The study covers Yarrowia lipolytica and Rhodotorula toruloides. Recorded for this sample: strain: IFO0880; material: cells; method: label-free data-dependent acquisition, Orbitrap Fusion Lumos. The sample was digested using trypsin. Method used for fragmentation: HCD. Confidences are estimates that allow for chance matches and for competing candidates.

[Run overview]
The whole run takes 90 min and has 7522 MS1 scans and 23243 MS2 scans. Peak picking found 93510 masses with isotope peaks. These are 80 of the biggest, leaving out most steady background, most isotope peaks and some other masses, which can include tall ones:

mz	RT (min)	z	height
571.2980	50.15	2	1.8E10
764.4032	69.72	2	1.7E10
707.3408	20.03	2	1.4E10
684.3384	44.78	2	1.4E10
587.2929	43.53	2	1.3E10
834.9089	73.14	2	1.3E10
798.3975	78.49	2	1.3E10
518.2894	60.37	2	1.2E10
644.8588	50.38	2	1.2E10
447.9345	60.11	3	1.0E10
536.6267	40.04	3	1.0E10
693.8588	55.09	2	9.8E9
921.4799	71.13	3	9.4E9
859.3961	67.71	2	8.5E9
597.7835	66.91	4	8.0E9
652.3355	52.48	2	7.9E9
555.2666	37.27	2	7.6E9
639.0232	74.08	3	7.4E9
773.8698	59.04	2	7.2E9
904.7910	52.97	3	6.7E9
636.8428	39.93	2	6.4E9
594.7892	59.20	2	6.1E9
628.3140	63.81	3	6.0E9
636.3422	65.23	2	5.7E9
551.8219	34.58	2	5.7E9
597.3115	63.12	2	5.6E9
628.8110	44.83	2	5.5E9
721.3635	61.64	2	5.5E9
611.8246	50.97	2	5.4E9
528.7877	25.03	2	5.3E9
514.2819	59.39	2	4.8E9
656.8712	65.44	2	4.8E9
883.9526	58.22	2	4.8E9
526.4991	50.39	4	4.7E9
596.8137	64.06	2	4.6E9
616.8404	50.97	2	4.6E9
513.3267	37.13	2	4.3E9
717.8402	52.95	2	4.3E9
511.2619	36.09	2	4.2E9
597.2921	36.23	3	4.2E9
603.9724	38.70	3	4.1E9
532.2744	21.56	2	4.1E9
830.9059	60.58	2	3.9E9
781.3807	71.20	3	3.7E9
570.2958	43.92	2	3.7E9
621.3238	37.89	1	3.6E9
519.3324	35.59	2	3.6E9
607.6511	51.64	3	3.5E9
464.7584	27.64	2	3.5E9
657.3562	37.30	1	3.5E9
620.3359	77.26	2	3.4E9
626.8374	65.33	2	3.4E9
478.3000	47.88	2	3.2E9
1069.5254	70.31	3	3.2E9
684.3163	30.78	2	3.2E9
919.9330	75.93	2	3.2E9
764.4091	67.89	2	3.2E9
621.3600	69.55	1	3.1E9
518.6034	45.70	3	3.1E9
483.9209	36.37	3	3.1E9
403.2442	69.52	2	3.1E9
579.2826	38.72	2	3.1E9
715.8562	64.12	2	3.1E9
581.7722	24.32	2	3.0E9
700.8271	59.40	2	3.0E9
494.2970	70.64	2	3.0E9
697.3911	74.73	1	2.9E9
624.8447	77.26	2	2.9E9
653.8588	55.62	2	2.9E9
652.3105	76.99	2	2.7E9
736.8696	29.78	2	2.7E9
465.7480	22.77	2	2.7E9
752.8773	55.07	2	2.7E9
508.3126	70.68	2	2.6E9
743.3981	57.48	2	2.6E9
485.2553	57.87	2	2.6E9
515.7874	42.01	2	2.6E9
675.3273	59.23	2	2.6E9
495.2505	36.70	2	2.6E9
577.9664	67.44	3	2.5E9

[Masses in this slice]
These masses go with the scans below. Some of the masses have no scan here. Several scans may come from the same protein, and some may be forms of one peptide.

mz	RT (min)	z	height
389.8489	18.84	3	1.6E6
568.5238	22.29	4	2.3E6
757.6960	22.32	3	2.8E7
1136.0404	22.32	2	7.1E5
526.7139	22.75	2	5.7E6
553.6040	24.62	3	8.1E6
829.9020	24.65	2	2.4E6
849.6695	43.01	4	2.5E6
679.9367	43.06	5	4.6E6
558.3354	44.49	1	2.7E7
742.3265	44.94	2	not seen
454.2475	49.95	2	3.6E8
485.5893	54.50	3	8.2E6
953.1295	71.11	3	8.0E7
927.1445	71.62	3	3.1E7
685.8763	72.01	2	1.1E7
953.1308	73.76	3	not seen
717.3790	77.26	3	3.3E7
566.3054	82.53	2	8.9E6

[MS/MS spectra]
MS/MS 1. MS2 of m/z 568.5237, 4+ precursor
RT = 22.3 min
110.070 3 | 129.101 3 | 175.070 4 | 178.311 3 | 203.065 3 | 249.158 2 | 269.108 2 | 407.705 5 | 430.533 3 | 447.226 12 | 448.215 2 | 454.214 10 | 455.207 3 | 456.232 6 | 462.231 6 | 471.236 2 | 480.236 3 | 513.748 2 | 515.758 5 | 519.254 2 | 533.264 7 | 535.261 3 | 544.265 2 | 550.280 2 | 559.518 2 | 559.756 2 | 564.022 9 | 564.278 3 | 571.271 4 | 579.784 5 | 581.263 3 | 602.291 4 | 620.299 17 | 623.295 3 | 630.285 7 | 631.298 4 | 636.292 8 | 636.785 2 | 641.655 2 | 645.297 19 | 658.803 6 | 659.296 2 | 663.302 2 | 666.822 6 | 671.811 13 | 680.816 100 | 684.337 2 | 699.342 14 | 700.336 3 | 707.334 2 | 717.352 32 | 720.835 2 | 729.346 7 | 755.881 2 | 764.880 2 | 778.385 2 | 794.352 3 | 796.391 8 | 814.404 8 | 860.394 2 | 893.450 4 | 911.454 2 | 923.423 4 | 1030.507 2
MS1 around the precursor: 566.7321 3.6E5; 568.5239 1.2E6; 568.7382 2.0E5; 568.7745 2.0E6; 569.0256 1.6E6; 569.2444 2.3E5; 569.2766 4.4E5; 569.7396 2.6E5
Interpretation: DSQGAEHVVHTQAPPPSASNNK
Match probability: 90%
Source protein: eRF1/Pelota-like N-terminal domain-containing protein (AAT19DRAFT_14707, A0A2T0A8L8)
Ions assigned:
110.070: immonium H
129.101: y1-H2O
175.070: a2
203.065: b2
407.705: y8^2
430.533: b12^3
447.226: y9-H2O^2
454.214: b13^3
456.232: y9^2
462.231: y4
533.264: y5
564.022: p-H2O^4
564.278: p-H2O^4 M+1
581.263: b11^2
602.291: y6-H2O
620.299: y6
636.292: b12-H2O^2
636.785: b12-NH3^2
645.297: b12^2
671.811: b13-H2O^2
680.816: b13^2
699.342: y7-H2O
717.352: y7
720.835: b14-NH3^2
729.346: b14^2
796.391: y8-H2O
814.404: y8
893.450: y9-H2O
911.454: y9
923.423: b9

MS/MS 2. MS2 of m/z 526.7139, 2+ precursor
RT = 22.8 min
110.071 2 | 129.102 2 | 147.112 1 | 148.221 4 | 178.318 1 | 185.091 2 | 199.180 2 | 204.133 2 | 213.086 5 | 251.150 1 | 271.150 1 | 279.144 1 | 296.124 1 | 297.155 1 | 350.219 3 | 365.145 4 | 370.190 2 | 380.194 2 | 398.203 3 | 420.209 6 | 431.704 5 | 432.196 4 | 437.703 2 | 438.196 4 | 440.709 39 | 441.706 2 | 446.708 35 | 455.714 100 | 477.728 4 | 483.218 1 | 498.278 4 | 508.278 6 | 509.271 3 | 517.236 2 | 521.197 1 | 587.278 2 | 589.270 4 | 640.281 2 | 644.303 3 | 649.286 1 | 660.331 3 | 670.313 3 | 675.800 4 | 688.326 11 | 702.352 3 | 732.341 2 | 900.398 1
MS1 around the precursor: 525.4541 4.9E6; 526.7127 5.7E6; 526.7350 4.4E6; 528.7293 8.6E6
Interpretation: no confident match

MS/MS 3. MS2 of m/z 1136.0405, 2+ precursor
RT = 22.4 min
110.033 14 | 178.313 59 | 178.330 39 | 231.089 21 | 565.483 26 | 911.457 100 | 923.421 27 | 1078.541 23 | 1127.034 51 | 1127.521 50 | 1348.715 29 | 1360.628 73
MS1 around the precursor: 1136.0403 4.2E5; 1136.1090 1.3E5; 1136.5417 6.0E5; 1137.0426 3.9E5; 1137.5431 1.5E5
Interpretation: DSQGAEHVVHTQAPPPSASNNK
Match probability: 60%
Not ruled out: another sequence or form, 40%
Source protein: eRF1/Pelota-like N-terminal domain-containing protein (AAT19DRAFT_14707, A0A2T0A8L8), if the peptide is right
Ions assigned:
911.457: y9
923.421: b9
1078.541: y21^2
1127.034: p-H2O^2
1127.521: p-NH3^2
1360.628: b13

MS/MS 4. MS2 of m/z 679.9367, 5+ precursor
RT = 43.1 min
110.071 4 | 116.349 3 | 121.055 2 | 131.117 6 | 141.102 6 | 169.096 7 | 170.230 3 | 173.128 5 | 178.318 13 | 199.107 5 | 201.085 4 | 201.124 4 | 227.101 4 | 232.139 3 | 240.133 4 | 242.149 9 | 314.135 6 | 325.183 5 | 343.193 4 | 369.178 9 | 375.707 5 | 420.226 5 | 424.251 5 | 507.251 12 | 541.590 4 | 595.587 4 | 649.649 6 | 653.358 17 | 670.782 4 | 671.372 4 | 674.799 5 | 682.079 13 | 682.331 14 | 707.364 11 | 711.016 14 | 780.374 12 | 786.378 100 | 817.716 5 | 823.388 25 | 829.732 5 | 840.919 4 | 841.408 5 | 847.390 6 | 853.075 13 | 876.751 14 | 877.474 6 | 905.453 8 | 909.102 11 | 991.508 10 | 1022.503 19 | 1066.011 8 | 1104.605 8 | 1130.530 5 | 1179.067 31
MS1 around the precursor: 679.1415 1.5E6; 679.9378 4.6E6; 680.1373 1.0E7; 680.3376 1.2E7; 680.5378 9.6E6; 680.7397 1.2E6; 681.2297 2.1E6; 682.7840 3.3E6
Interpretation: LQTVAASPAAEPESPHEQSHSHLNGLSISTSGR
Match probability: 99%
Source protein: GATA-type domain-containing protein (AAT19DRAFT_12931, A0A2T0AD33)
Ions assigned:
110.071: immonium H
141.102: int. PA-CO
169.096: int. PA
173.128: int. TV-CO
199.107: int. EP-CO
201.085: int. AE
201.124: int. TV
227.101: int. EP
232.139: y2
240.133: int. PAA
242.149: b2
314.135: int. PES
325.183: b3-H2O
343.193: b3
369.178: int. PAAE
420.226: y4
424.251: b4-H2O
507.251: y5
649.649: y18^3
653.358: b7-H2O
671.372: b7
707.364: y7
711.016: y20^3
786.378: y22^3
840.919: y16^2
853.075: y24^3
876.751: y25^3
877.474: y9
905.453: y17^2
909.102: y26^3
991.508: y10
1022.503: y19^2
1066.011: y20^2
1104.605: y11
1130.530: y21^2
1179.067: y22^2

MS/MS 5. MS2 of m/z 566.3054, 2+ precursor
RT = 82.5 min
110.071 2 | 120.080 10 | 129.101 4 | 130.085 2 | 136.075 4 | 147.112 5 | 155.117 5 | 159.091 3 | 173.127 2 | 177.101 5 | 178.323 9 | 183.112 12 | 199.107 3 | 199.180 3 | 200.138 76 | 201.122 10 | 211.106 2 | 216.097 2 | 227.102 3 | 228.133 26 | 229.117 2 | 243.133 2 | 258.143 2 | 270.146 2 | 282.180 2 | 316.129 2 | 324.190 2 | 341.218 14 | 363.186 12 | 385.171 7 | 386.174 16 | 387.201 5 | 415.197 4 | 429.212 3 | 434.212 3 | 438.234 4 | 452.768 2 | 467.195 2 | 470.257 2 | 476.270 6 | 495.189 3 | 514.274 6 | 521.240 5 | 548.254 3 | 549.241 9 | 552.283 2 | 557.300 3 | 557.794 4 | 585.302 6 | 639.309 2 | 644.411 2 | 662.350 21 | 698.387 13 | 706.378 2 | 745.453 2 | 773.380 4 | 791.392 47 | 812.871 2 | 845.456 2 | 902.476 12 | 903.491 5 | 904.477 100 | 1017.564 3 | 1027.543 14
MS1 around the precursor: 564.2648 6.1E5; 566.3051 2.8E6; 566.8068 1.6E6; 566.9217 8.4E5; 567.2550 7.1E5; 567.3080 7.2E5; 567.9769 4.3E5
Interpretation: NLLEWLSEK
Match probability: 99%
Source protein: eRF1/Pelota-like N-terminal domain-containing protein (AAT19DRAFT_14707, A0A2T0A8L8)
Ions assigned:
129.101: y1-H2O
130.085: y1-NH3
147.112: y1
159.091: immonium W
173.127: int. LS-CO
183.112: int. LS-H2O
200.138: a2
201.122: int. LS
211.106: b2-NH3
228.133: b2
243.133: int. LE
258.143: y2-H2O
316.129: int. EW
324.190: b3-NH3
341.218: b3
363.186: y3
387.201: int. WLS
429.212: int. LEW
470.257: b4
476.270: y4
557.300: p-H2O^2
557.794: p-NH3^2
639.309: b5-NH3
662.350: y5
773.380: y6-H2O
791.392: y6
904.477: y7
1017.564: y8

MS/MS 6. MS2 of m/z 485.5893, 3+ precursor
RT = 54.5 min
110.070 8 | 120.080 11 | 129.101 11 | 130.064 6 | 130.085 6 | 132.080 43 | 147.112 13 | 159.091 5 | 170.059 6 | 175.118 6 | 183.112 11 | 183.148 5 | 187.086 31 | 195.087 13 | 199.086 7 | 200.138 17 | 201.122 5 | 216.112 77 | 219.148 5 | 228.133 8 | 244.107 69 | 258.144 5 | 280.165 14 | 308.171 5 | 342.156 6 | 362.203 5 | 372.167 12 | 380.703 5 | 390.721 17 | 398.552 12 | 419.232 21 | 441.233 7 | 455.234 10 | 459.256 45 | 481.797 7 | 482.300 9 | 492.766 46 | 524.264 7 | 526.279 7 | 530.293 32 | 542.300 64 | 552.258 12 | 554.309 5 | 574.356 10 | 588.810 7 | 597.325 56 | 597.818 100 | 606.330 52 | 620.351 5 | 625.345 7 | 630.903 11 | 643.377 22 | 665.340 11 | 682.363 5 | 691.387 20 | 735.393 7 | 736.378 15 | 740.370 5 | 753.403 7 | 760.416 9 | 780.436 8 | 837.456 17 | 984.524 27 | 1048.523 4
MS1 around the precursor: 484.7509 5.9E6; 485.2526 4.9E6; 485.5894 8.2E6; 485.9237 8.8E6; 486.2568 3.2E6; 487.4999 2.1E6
Interpretation: GWQVFGHIAPSQK
Match probability: 99%
Source protein: BY PROTMAP: gi|472585030|gb|EMS22596.1| oxysterol-binding protein [Rhodosporidium toruloides NP11] gi|647403349|emb|CDR49477.1| RHTO0S27e00518g1_1 [Rhodosporidium toruloides] (FGENESH: predicted gene_6.32, A0A0K3CBX3)
Ions assigned:
110.070: immonium H
120.080: immonium F
129.101: y1-H2O
130.085: y1-NH3
147.112: y1
159.091: immonium W
195.087: int. GH
200.138: int. QV-CO
216.112: a2
228.133: int. QV
244.107: b2
258.144: y2-NH3
308.171: int. GHI
342.156: int. FGH
362.203: y3
372.167: b3
390.721: y7^2
419.232: y8^2
459.256: y4
492.766: y9^2
530.293: y5
542.300: y10^2
597.325: y11-H2O^2
597.818: y11-NH3^2
606.330: y11^2
643.377: y6
780.436: y7
837.456: y8
984.524: y9

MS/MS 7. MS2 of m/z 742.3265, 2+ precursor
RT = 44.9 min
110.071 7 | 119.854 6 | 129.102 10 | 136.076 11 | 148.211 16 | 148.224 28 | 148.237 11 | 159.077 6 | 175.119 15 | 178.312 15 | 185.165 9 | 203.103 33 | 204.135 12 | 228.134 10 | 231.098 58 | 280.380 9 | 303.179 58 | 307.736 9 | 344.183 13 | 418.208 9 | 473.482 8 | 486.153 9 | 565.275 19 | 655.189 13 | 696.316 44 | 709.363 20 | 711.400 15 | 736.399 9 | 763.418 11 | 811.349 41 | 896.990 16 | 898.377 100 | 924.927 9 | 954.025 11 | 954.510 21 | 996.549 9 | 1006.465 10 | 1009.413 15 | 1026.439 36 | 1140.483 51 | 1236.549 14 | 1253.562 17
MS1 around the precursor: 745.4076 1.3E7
Interpretation: TELNQSDMFDQR
Match probability: 99%
Source protein: eRF1/Pelota-like N-terminal domain-containing protein (AAT19DRAFT_14707, A0A2T0A8L8)
Ions assigned:
175.119: y1
203.103: a2
228.134: int. LN
231.098: b2
303.179: y2
344.183: b3
418.208: y3
565.275: y4
696.316: y5
811.349: y6
898.377: y7
1009.413: y8-NH3
1026.439: y8
1140.483: y9
1236.549: y10-NH3
1253.562: y10

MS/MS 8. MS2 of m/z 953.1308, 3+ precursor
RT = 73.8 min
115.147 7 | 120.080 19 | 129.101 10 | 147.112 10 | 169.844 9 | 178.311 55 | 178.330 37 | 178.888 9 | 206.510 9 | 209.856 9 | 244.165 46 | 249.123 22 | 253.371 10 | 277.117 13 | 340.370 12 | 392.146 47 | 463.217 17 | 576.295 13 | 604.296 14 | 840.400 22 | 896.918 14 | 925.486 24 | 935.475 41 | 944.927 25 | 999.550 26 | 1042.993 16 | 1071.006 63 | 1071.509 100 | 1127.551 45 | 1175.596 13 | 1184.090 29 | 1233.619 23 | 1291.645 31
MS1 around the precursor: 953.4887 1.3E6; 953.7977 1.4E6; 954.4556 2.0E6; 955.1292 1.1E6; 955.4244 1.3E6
Interpretation: FEDVLLGQYTASGDKPGYLDDETVPK
Match probability: 90%
Source protein: Glucose-6-phosphate 1-dehydrogenase (RHTO0S_09e01750g, A0A061B2U4)
Ions assigned:
120.080: immonium F
129.101: y1-H2O
147.112: y1
244.165: y2
249.123: a2
277.117: b2
392.146: b3
604.296: b5
1071.006: y20^2
1071.509: y20^2 M+1
1127.551: y21^2
1184.090: y22^2

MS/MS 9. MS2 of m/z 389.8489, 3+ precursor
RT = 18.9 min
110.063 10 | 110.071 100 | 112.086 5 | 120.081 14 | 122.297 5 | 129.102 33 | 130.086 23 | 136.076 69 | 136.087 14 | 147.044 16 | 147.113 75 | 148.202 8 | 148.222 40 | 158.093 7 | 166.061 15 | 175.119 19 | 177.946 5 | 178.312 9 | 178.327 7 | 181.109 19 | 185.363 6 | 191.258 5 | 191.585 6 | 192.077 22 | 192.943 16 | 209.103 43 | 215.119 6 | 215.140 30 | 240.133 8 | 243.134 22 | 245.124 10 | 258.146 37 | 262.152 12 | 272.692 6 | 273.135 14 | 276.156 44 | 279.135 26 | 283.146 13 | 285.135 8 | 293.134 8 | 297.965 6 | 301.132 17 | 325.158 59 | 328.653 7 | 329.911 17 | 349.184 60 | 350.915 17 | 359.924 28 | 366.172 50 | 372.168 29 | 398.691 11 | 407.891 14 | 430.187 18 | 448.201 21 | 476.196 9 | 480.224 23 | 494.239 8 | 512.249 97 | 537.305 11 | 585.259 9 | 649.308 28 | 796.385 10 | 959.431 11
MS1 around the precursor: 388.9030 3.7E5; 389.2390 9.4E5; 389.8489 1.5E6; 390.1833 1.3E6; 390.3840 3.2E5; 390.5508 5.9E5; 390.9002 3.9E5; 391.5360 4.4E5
Interpretation: AHYFHYSSR
Match probability: 99%
Source protein: ELMO/CED-12 family-domain containing protein (AAT19DRAFT_9199, A0A2T0AJC9)
Ions assigned:
110.071: immonium H
112.086: immonium R-NH3
120.081: immonium F
136.076: immonium Y
158.093: y1-NH3
175.119: y1
181.109: a2
209.103: b2
245.124: y2-NH3
262.152: y2
273.135: int. HY-CO
285.135: int. FH
301.132: int. HY
325.158: y5^2
328.653: b5^2
349.184: y3
366.172: y8^3
372.168: b3
398.691: y6^2
448.201: int. HYF
480.224: y7^2
494.239: y4-H2O
512.249: y4
585.259: int. HYFH
649.308: y5
796.385: y6

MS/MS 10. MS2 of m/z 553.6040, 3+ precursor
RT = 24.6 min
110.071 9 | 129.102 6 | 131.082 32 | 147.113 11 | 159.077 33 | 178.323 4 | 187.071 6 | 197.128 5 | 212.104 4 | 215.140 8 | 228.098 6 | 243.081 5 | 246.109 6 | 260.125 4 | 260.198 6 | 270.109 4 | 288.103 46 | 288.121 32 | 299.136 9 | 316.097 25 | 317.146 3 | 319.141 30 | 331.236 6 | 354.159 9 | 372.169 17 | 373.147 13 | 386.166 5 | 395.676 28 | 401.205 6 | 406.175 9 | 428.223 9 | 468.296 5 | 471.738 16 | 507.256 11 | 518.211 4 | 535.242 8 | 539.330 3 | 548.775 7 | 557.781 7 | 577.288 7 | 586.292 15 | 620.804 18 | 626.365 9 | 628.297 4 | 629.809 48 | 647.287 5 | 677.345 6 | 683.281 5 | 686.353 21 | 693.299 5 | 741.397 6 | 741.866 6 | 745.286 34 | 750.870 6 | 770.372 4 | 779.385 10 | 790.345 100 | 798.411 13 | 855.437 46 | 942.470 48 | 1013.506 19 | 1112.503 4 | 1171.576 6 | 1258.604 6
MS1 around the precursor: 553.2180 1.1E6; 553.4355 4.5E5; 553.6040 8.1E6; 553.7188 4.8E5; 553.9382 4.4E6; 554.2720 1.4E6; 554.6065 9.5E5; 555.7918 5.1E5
Interpretation: TGEISGTASGGDSAHALK
Match probability: 99%
Source protein: Glucose-6-phosphate 1-dehydrogenase (RHTO0S_09e01750g, A0A061B2U4)
Ions assigned:
110.071: immonium H
129.102: y1-H2O
131.082: a2
147.113: y1
159.077: b2
187.071: int. GE
228.098: int. SGT-H2O
246.109: int. SGT
260.125: a3
260.198: y2
270.109: b3-H2O
288.121: b3
317.146: int. SGTA
331.236: y3
401.205: b4
428.223: y9^2
468.296: y4
471.738: y10^2
507.256: y11^2
539.330: y5
548.775: y12-H2O^2
557.781: y12^2
577.288: y13-H2O^2
586.292: y13^2
620.804: y14-H2O^2
626.365: y6
628.297: b7-H2O
629.809: y14^2
677.345: y15-H2O^2
686.353: y15^2
741.397: y7
741.866: y16-H2O^2
750.870: y16^2
770.372: y17-H2O^2
779.385: y17^2
798.411: y8
855.437: y9
942.470: y10
1013.506: y11
1171.576: y13
1258.604: y14

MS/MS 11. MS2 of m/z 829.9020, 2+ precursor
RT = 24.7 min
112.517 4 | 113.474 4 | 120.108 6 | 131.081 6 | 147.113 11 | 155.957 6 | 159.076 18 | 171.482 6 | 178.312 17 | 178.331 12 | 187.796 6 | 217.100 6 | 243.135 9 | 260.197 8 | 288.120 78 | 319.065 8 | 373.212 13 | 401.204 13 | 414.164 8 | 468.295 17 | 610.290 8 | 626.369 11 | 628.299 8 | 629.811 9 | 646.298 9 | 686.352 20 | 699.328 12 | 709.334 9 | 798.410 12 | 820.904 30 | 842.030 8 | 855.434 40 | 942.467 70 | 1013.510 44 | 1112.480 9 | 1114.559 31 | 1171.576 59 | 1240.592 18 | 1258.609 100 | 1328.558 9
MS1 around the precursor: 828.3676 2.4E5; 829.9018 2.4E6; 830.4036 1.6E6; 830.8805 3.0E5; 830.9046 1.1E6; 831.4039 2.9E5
The same neutral mass as scan 10, in a different charge state and at about the same time. The peaks in common include scan 10's y8, y9, y10, y11, y13, y14, y14^2 and y15^2.
Interpretation: TGEISGTASGGDSAHALK
Match probability: 99%
Source protein: Glucose-6-phosphate 1-dehydrogenase (RHTO0S_09e01750g, A0A061B2U4)
Ions assigned:
131.081: a2
147.113: y1
159.076: b2
243.135: int. EI
260.197: y2
288.120: b3
373.212: a4
401.204: b4
468.295: y4
626.369: y6
628.299: b7-H2O
629.811: y14^2
646.298: b7
686.352: y15^2
699.328: b8-H2O
798.410: y8
820.904: p-H2O^2
855.434: y9
942.467: y10
1013.510: y11
1114.559: y12
1171.576: y13
1240.592: y14-H2O
1258.609: y14
1328.558: b15

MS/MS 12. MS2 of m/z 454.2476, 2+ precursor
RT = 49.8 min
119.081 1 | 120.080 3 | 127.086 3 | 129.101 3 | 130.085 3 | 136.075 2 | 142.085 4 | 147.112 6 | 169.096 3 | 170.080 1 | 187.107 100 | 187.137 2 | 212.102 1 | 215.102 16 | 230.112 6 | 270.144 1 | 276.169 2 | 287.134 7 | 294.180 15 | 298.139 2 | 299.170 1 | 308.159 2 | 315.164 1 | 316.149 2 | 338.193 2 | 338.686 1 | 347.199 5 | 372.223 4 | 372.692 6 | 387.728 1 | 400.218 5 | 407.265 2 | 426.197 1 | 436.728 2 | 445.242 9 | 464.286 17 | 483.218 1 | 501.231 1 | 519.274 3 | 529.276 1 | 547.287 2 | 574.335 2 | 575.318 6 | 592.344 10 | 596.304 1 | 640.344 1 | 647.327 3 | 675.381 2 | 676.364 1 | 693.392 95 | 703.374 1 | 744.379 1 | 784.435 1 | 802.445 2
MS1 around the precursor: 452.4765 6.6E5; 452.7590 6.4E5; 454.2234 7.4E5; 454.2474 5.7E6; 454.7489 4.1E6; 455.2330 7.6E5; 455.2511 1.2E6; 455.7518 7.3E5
Interpretation: DVTQGIFK
Match probability: 99%
Source protein: Glucose-6-phosphate 1-dehydrogenase (RHTO0S_09e01750g, A0A061B2U4)
Ions assigned:
120.080: immonium F
129.101: y1-H2O
130.085: y1-NH3
147.112: y1
187.107: a2
212.102: int. TQ-H2O
215.102: b2
230.112: int. TQ
276.169: y2-H2O
287.134: int. TQG
294.180: y2
298.139: b3-H2O
299.170: int. QGI
316.149: b3
338.193: y6-H2O^2
338.686: y6-NH3^2
347.199: y6^2
387.728: y7-H2O^2
400.218: int. TQGI
407.265: y3
426.197: b4-H2O
445.242: p-H2O^2
464.286: y4
483.218: b5-H2O
501.231: b5
575.318: y5-NH3
592.344: y5
596.304: b6-H2O
675.381: y6-H2O
676.364: y6-NH3
693.392: y6

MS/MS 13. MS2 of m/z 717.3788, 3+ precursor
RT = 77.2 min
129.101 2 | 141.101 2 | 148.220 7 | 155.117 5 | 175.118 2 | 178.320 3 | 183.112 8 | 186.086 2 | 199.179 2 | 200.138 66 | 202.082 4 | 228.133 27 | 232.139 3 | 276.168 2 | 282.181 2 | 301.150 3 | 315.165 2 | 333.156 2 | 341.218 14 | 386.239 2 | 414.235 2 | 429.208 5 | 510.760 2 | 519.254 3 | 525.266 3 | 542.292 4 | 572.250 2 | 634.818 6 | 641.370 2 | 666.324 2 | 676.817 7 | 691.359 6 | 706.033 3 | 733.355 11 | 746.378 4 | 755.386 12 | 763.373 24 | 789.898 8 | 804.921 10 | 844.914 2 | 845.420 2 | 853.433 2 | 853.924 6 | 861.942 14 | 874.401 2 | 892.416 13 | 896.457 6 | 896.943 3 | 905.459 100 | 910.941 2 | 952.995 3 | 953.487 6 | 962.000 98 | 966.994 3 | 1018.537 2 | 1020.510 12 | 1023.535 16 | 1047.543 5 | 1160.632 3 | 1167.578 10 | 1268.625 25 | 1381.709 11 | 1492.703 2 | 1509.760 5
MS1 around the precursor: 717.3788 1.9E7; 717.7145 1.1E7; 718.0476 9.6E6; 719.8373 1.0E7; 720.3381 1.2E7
Interpretation: NLISNVQITFKEPFGTEGR
Match probability: 99%
Source protein: Glucose-6-phosphate 1-dehydrogenase (RHTO0S_09e01750g, A0A061B2U4)
Ions assigned:
175.118: y1
200.138: a2
202.082: int. SN
228.133: b2
232.139: y2
276.168: int. FK
301.150: int. SNV
315.165: int. ISN
341.218: b3
414.235: int. ISNV
429.208: int. SNVQ
510.760: y9^2
519.254: y5
525.266: b5-NH3
542.292: b5
634.818: y11^2
666.324: y6
691.359: y12^2
746.378: y13-H2O^2
755.386: y13^2
763.373: y7
804.921: y14^2
853.433: y15-NH3^2
861.942: y15^2
874.401: y8-H2O
892.416: y8
896.457: y16-H2O^2
896.943: y16-NH3^2
905.459: y16^2
952.995: y17-H2O^2
953.487: y17-NH3^2
962.000: y17^2
1018.537: y18^2
1020.510: y9
1167.578: y10
1268.625: y11
1381.709: y12
1509.760: y13

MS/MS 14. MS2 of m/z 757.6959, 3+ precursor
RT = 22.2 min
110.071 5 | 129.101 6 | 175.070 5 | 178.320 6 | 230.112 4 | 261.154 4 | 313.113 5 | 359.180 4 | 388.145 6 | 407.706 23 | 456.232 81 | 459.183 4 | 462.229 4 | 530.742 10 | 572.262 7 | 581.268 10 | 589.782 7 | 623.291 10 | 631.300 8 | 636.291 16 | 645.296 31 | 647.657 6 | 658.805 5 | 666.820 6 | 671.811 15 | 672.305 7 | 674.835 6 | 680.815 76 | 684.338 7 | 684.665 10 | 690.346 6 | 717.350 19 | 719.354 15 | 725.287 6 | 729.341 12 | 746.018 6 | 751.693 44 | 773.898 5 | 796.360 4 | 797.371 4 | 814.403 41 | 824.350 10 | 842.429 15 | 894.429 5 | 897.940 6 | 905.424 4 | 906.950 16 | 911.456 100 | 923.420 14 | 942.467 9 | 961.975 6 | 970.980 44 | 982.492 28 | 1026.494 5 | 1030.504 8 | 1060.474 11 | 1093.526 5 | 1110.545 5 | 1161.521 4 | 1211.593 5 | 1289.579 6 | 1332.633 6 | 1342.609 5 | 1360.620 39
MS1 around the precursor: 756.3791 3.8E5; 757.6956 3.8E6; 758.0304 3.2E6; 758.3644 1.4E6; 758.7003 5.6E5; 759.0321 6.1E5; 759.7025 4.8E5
Same neutral mass as scan 1, at another charge and at about the same time. The peaks in common include scan 1's b13^2, b14^2, y4, y7, y8, y8^2, y9 and y9^2.
Interpretation: DSQGAEHVVHTQAPPPSASNNK
Match probability: 99%
Source protein: eRF1/Pelota-like N-terminal domain-containing protein (AAT19DRAFT_14707, A0A2T0A8L8)
Ions assigned:
110.071: immonium H
129.101: y1-H2O
175.070: a2
230.112: int. TQ
261.154: y2
313.113: b3-H2O
359.180: y7^2
388.145: b4
407.706: y8^2
456.232: y9^2
459.183: b5
462.229: y4
530.742: b10^2
572.262: b11-H2O^2
581.268: b11^2
636.291: b12-H2O^2
645.296: b12^2
647.657: y19^3
671.811: b13-H2O^2
672.305: b13-NH3^2
674.835: y13^2
680.815: b13^2
690.346: y20^3
717.350: y7
719.354: y21^3
725.287: b7
729.341: b14^2
751.693: p-H2O^3
773.898: y15^2
796.360: a8
797.371: y8-NH3
814.403: y8
824.350: b8
842.429: y16^2
894.429: y9-NH3
897.940: y17-H2O^2
905.424: b18^2
906.950: y17^2
911.456: y9
923.420: b9
942.467: y18^2
961.975: y19-H2O^2
970.980: y19^2
982.492: y10
1026.494: y20-NH3^2
1060.474: b10
1093.526: y11-NH3
1110.545: y11
1161.521: b11
1211.593: y12
1289.579: b12
1332.633: a13
1342.609: b13-H2O
1360.620: b13

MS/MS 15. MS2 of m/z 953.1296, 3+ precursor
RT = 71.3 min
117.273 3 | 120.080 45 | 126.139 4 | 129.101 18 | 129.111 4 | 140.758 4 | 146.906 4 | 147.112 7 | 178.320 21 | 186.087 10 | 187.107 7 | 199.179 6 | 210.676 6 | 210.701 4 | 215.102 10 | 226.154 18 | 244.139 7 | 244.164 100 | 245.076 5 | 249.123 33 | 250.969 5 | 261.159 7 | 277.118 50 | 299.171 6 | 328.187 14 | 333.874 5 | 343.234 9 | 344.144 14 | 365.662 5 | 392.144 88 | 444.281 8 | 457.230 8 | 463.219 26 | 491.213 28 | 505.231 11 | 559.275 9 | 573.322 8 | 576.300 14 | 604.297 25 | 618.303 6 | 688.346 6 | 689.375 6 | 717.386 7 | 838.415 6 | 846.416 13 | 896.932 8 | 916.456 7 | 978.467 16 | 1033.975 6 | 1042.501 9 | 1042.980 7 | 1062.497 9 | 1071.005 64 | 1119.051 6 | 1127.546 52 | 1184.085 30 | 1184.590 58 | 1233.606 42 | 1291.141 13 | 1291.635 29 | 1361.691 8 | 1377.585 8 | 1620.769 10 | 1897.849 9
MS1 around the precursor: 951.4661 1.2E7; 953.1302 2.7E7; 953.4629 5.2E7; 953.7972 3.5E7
Same precursor as scan 8, but 2 min earlier. Recurring here: that scan's b2, b3, b5, y1, y2, y20^2, y21^2 and y22^2.
Interpretation: FEDVLLGQYTASGDKPGYLDDETVPK
Match probability: 99%
Source protein: Glucose-6-phosphate 1-dehydrogenase (RHTO0S_09e01750g, A0A061B2U4)
Ions assigned:
120.080: immonium F
129.101: y1-H2O
147.112: y1
186.087: int. GQ
187.107: int. DV-CO
215.102: int. DV
226.154: y2-H2O
244.164: y2
245.076: int. ED
249.123: a2
277.118: b2
299.171: int. LGQ
328.187: int. DVL
343.234: y3
344.144: int. EDV
392.144: b3
444.281: y4
457.230: int. EDVL
463.219: a4
491.213: b4
573.322: y5
576.300: a5
604.297: b5
688.346: y6
717.386: b6
846.416: y16^2
896.932: y17^2
916.456: y8
978.467: y18^2
1033.975: y19-NH3^2
1042.501: y19^2
1062.497: y9-NH3
1071.005: y20^2
1127.546: y21^2
1184.085: y22^2
1184.590: y22^2 M+1
1233.606: y11
1291.141: y24^2
1291.635: y24^2 M+1
1361.691: y12
1620.769: y15

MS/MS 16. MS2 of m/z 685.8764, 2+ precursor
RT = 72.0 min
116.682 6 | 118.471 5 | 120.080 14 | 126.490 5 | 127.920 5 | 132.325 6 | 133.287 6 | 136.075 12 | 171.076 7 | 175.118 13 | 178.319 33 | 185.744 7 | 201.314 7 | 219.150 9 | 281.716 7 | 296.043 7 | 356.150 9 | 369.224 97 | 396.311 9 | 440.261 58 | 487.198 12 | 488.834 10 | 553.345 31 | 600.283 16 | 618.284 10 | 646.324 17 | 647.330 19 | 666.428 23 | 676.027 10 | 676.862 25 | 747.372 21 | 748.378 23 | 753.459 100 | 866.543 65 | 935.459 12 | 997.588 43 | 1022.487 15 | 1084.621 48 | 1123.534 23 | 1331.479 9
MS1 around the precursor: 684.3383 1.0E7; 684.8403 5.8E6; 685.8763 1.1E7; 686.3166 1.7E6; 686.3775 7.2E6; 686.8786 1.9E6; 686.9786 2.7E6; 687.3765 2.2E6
Interpretation: GAGTSMISLIAPPR
Match probability: 99%
Source protein: eRF1/Pelota-like N-terminal domain-containing protein (AAT19DRAFT_14707, A0A2T0A8L8)
Ions assigned:
175.118: y1
369.224: y3
440.261: y4
487.198: b6-H2O
553.345: y5
600.283: b7-H2O
618.284: b7
666.428: y6
753.459: y7
866.543: y8
997.588: y9
1084.621: y10

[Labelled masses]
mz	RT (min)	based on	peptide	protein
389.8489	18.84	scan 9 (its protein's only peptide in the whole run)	AHYFHYSSR	ELMO/CED-12 family-domain containing protein (A0A2T0AJC9) (rests on one peptide)
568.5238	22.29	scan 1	DSQGAEHVVHTQAPPPSASNNK	eRF1/Pelota-like N-terminal domain-containing protein (A0A2T0A8L8)
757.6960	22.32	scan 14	DSQGAEHVVHTQAPPPSASNNK	eRF1/Pelota-like N-terminal domain-containing protein (A0A2T0A8L8)
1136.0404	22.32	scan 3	DSQGAEHVVHTQAPPPSASNNK (uncertain)	eRF1/Pelota-like N-terminal domain-containing protein (A0A2T0A8L8), if the peptide is right
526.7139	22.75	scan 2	unassigned	-
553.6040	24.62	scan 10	TGEISGTASGGDSAHALK	Glucose-6-phosphate 1-dehydrogenase (A0A061B2U4)
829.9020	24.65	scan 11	TGEISGTASGGDSAHALK	Glucose-6-phosphate 1-dehydrogenase (A0A061B2U4)
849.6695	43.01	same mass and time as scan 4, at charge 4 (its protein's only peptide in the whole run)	LQTVAASPAAEPESPHEQSHSHLNGLSISTSGR	GATA-type domain-containing protein (A0A2T0AD33) (rests on one peptide)
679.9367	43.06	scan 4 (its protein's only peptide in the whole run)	LQTVAASPAAEPESPHEQSHSHLNGLSISTSGR	GATA-type domain-containing protein (A0A2T0AD33) (rests on one peptide)
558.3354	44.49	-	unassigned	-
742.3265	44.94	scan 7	TELNQSDMFDQR	eRF1/Pelota-like N-terminal domain-containing protein (A0A2T0A8L8)
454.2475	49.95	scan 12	DVTQGIFK	Glucose-6-phosphate 1-dehydrogenase (A0A061B2U4)
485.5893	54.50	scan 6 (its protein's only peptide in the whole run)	GWQVFGHIAPSQK	BY PROTMAP: gi|472585030|gb|EMS22596.1| oxysterol-binding protein [Rhodosporidium toruloides NP11] gi|647403349|emb|CDR49477.1| RHTO0S27e00518g1_1 [Rhodosporidium toruloides] (A0A0K3CBX3) (rests on one peptide)
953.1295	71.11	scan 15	FEDVLLGQYTASGDKPGYLDDETVPK	Glucose-6-phosphate 1-dehydrogenase (A0A061B2U4)
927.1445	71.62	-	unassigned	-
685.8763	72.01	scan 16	GAGTSMISLIAPPR	eRF1/Pelota-like N-terminal domain-containing protein (A0A2T0A8L8)
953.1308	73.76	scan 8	FEDVLLGQYTASGDKPGYLDDETVPK	Glucose-6-phosphate 1-dehydrogenase (A0A061B2U4)
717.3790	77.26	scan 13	NLISNVQITFKEPFGTEGR	Glucose-6-phosphate 1-dehydrogenase (A0A061B2U4)
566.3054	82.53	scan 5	NLLEWLSEK	eRF1/Pelota-like N-terminal domain-containing protein (A0A2T0A8L8)

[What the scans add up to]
- Scans 1, 5, 7, 14 and 16: 4 peptides of eRF1/Pelota-like N-terminal domain-containing protein (AAT19DRAFT_14707, A0A2T0A8L8). These scans cover residues 27-40, 232-243, 333-354 and 389-397 of its 458 residues. Scan 3 may belong here too.
- Scans 8, 10, 11, 12, 13 and 15: 4 peptides of Glucose-6-phosphate 1-dehydrogenase (RHTO0S_09e01750g, A0A061B2U4). These scans cover residues 12-29, 234-252, 306-331 and 376-383 of its 517 residues.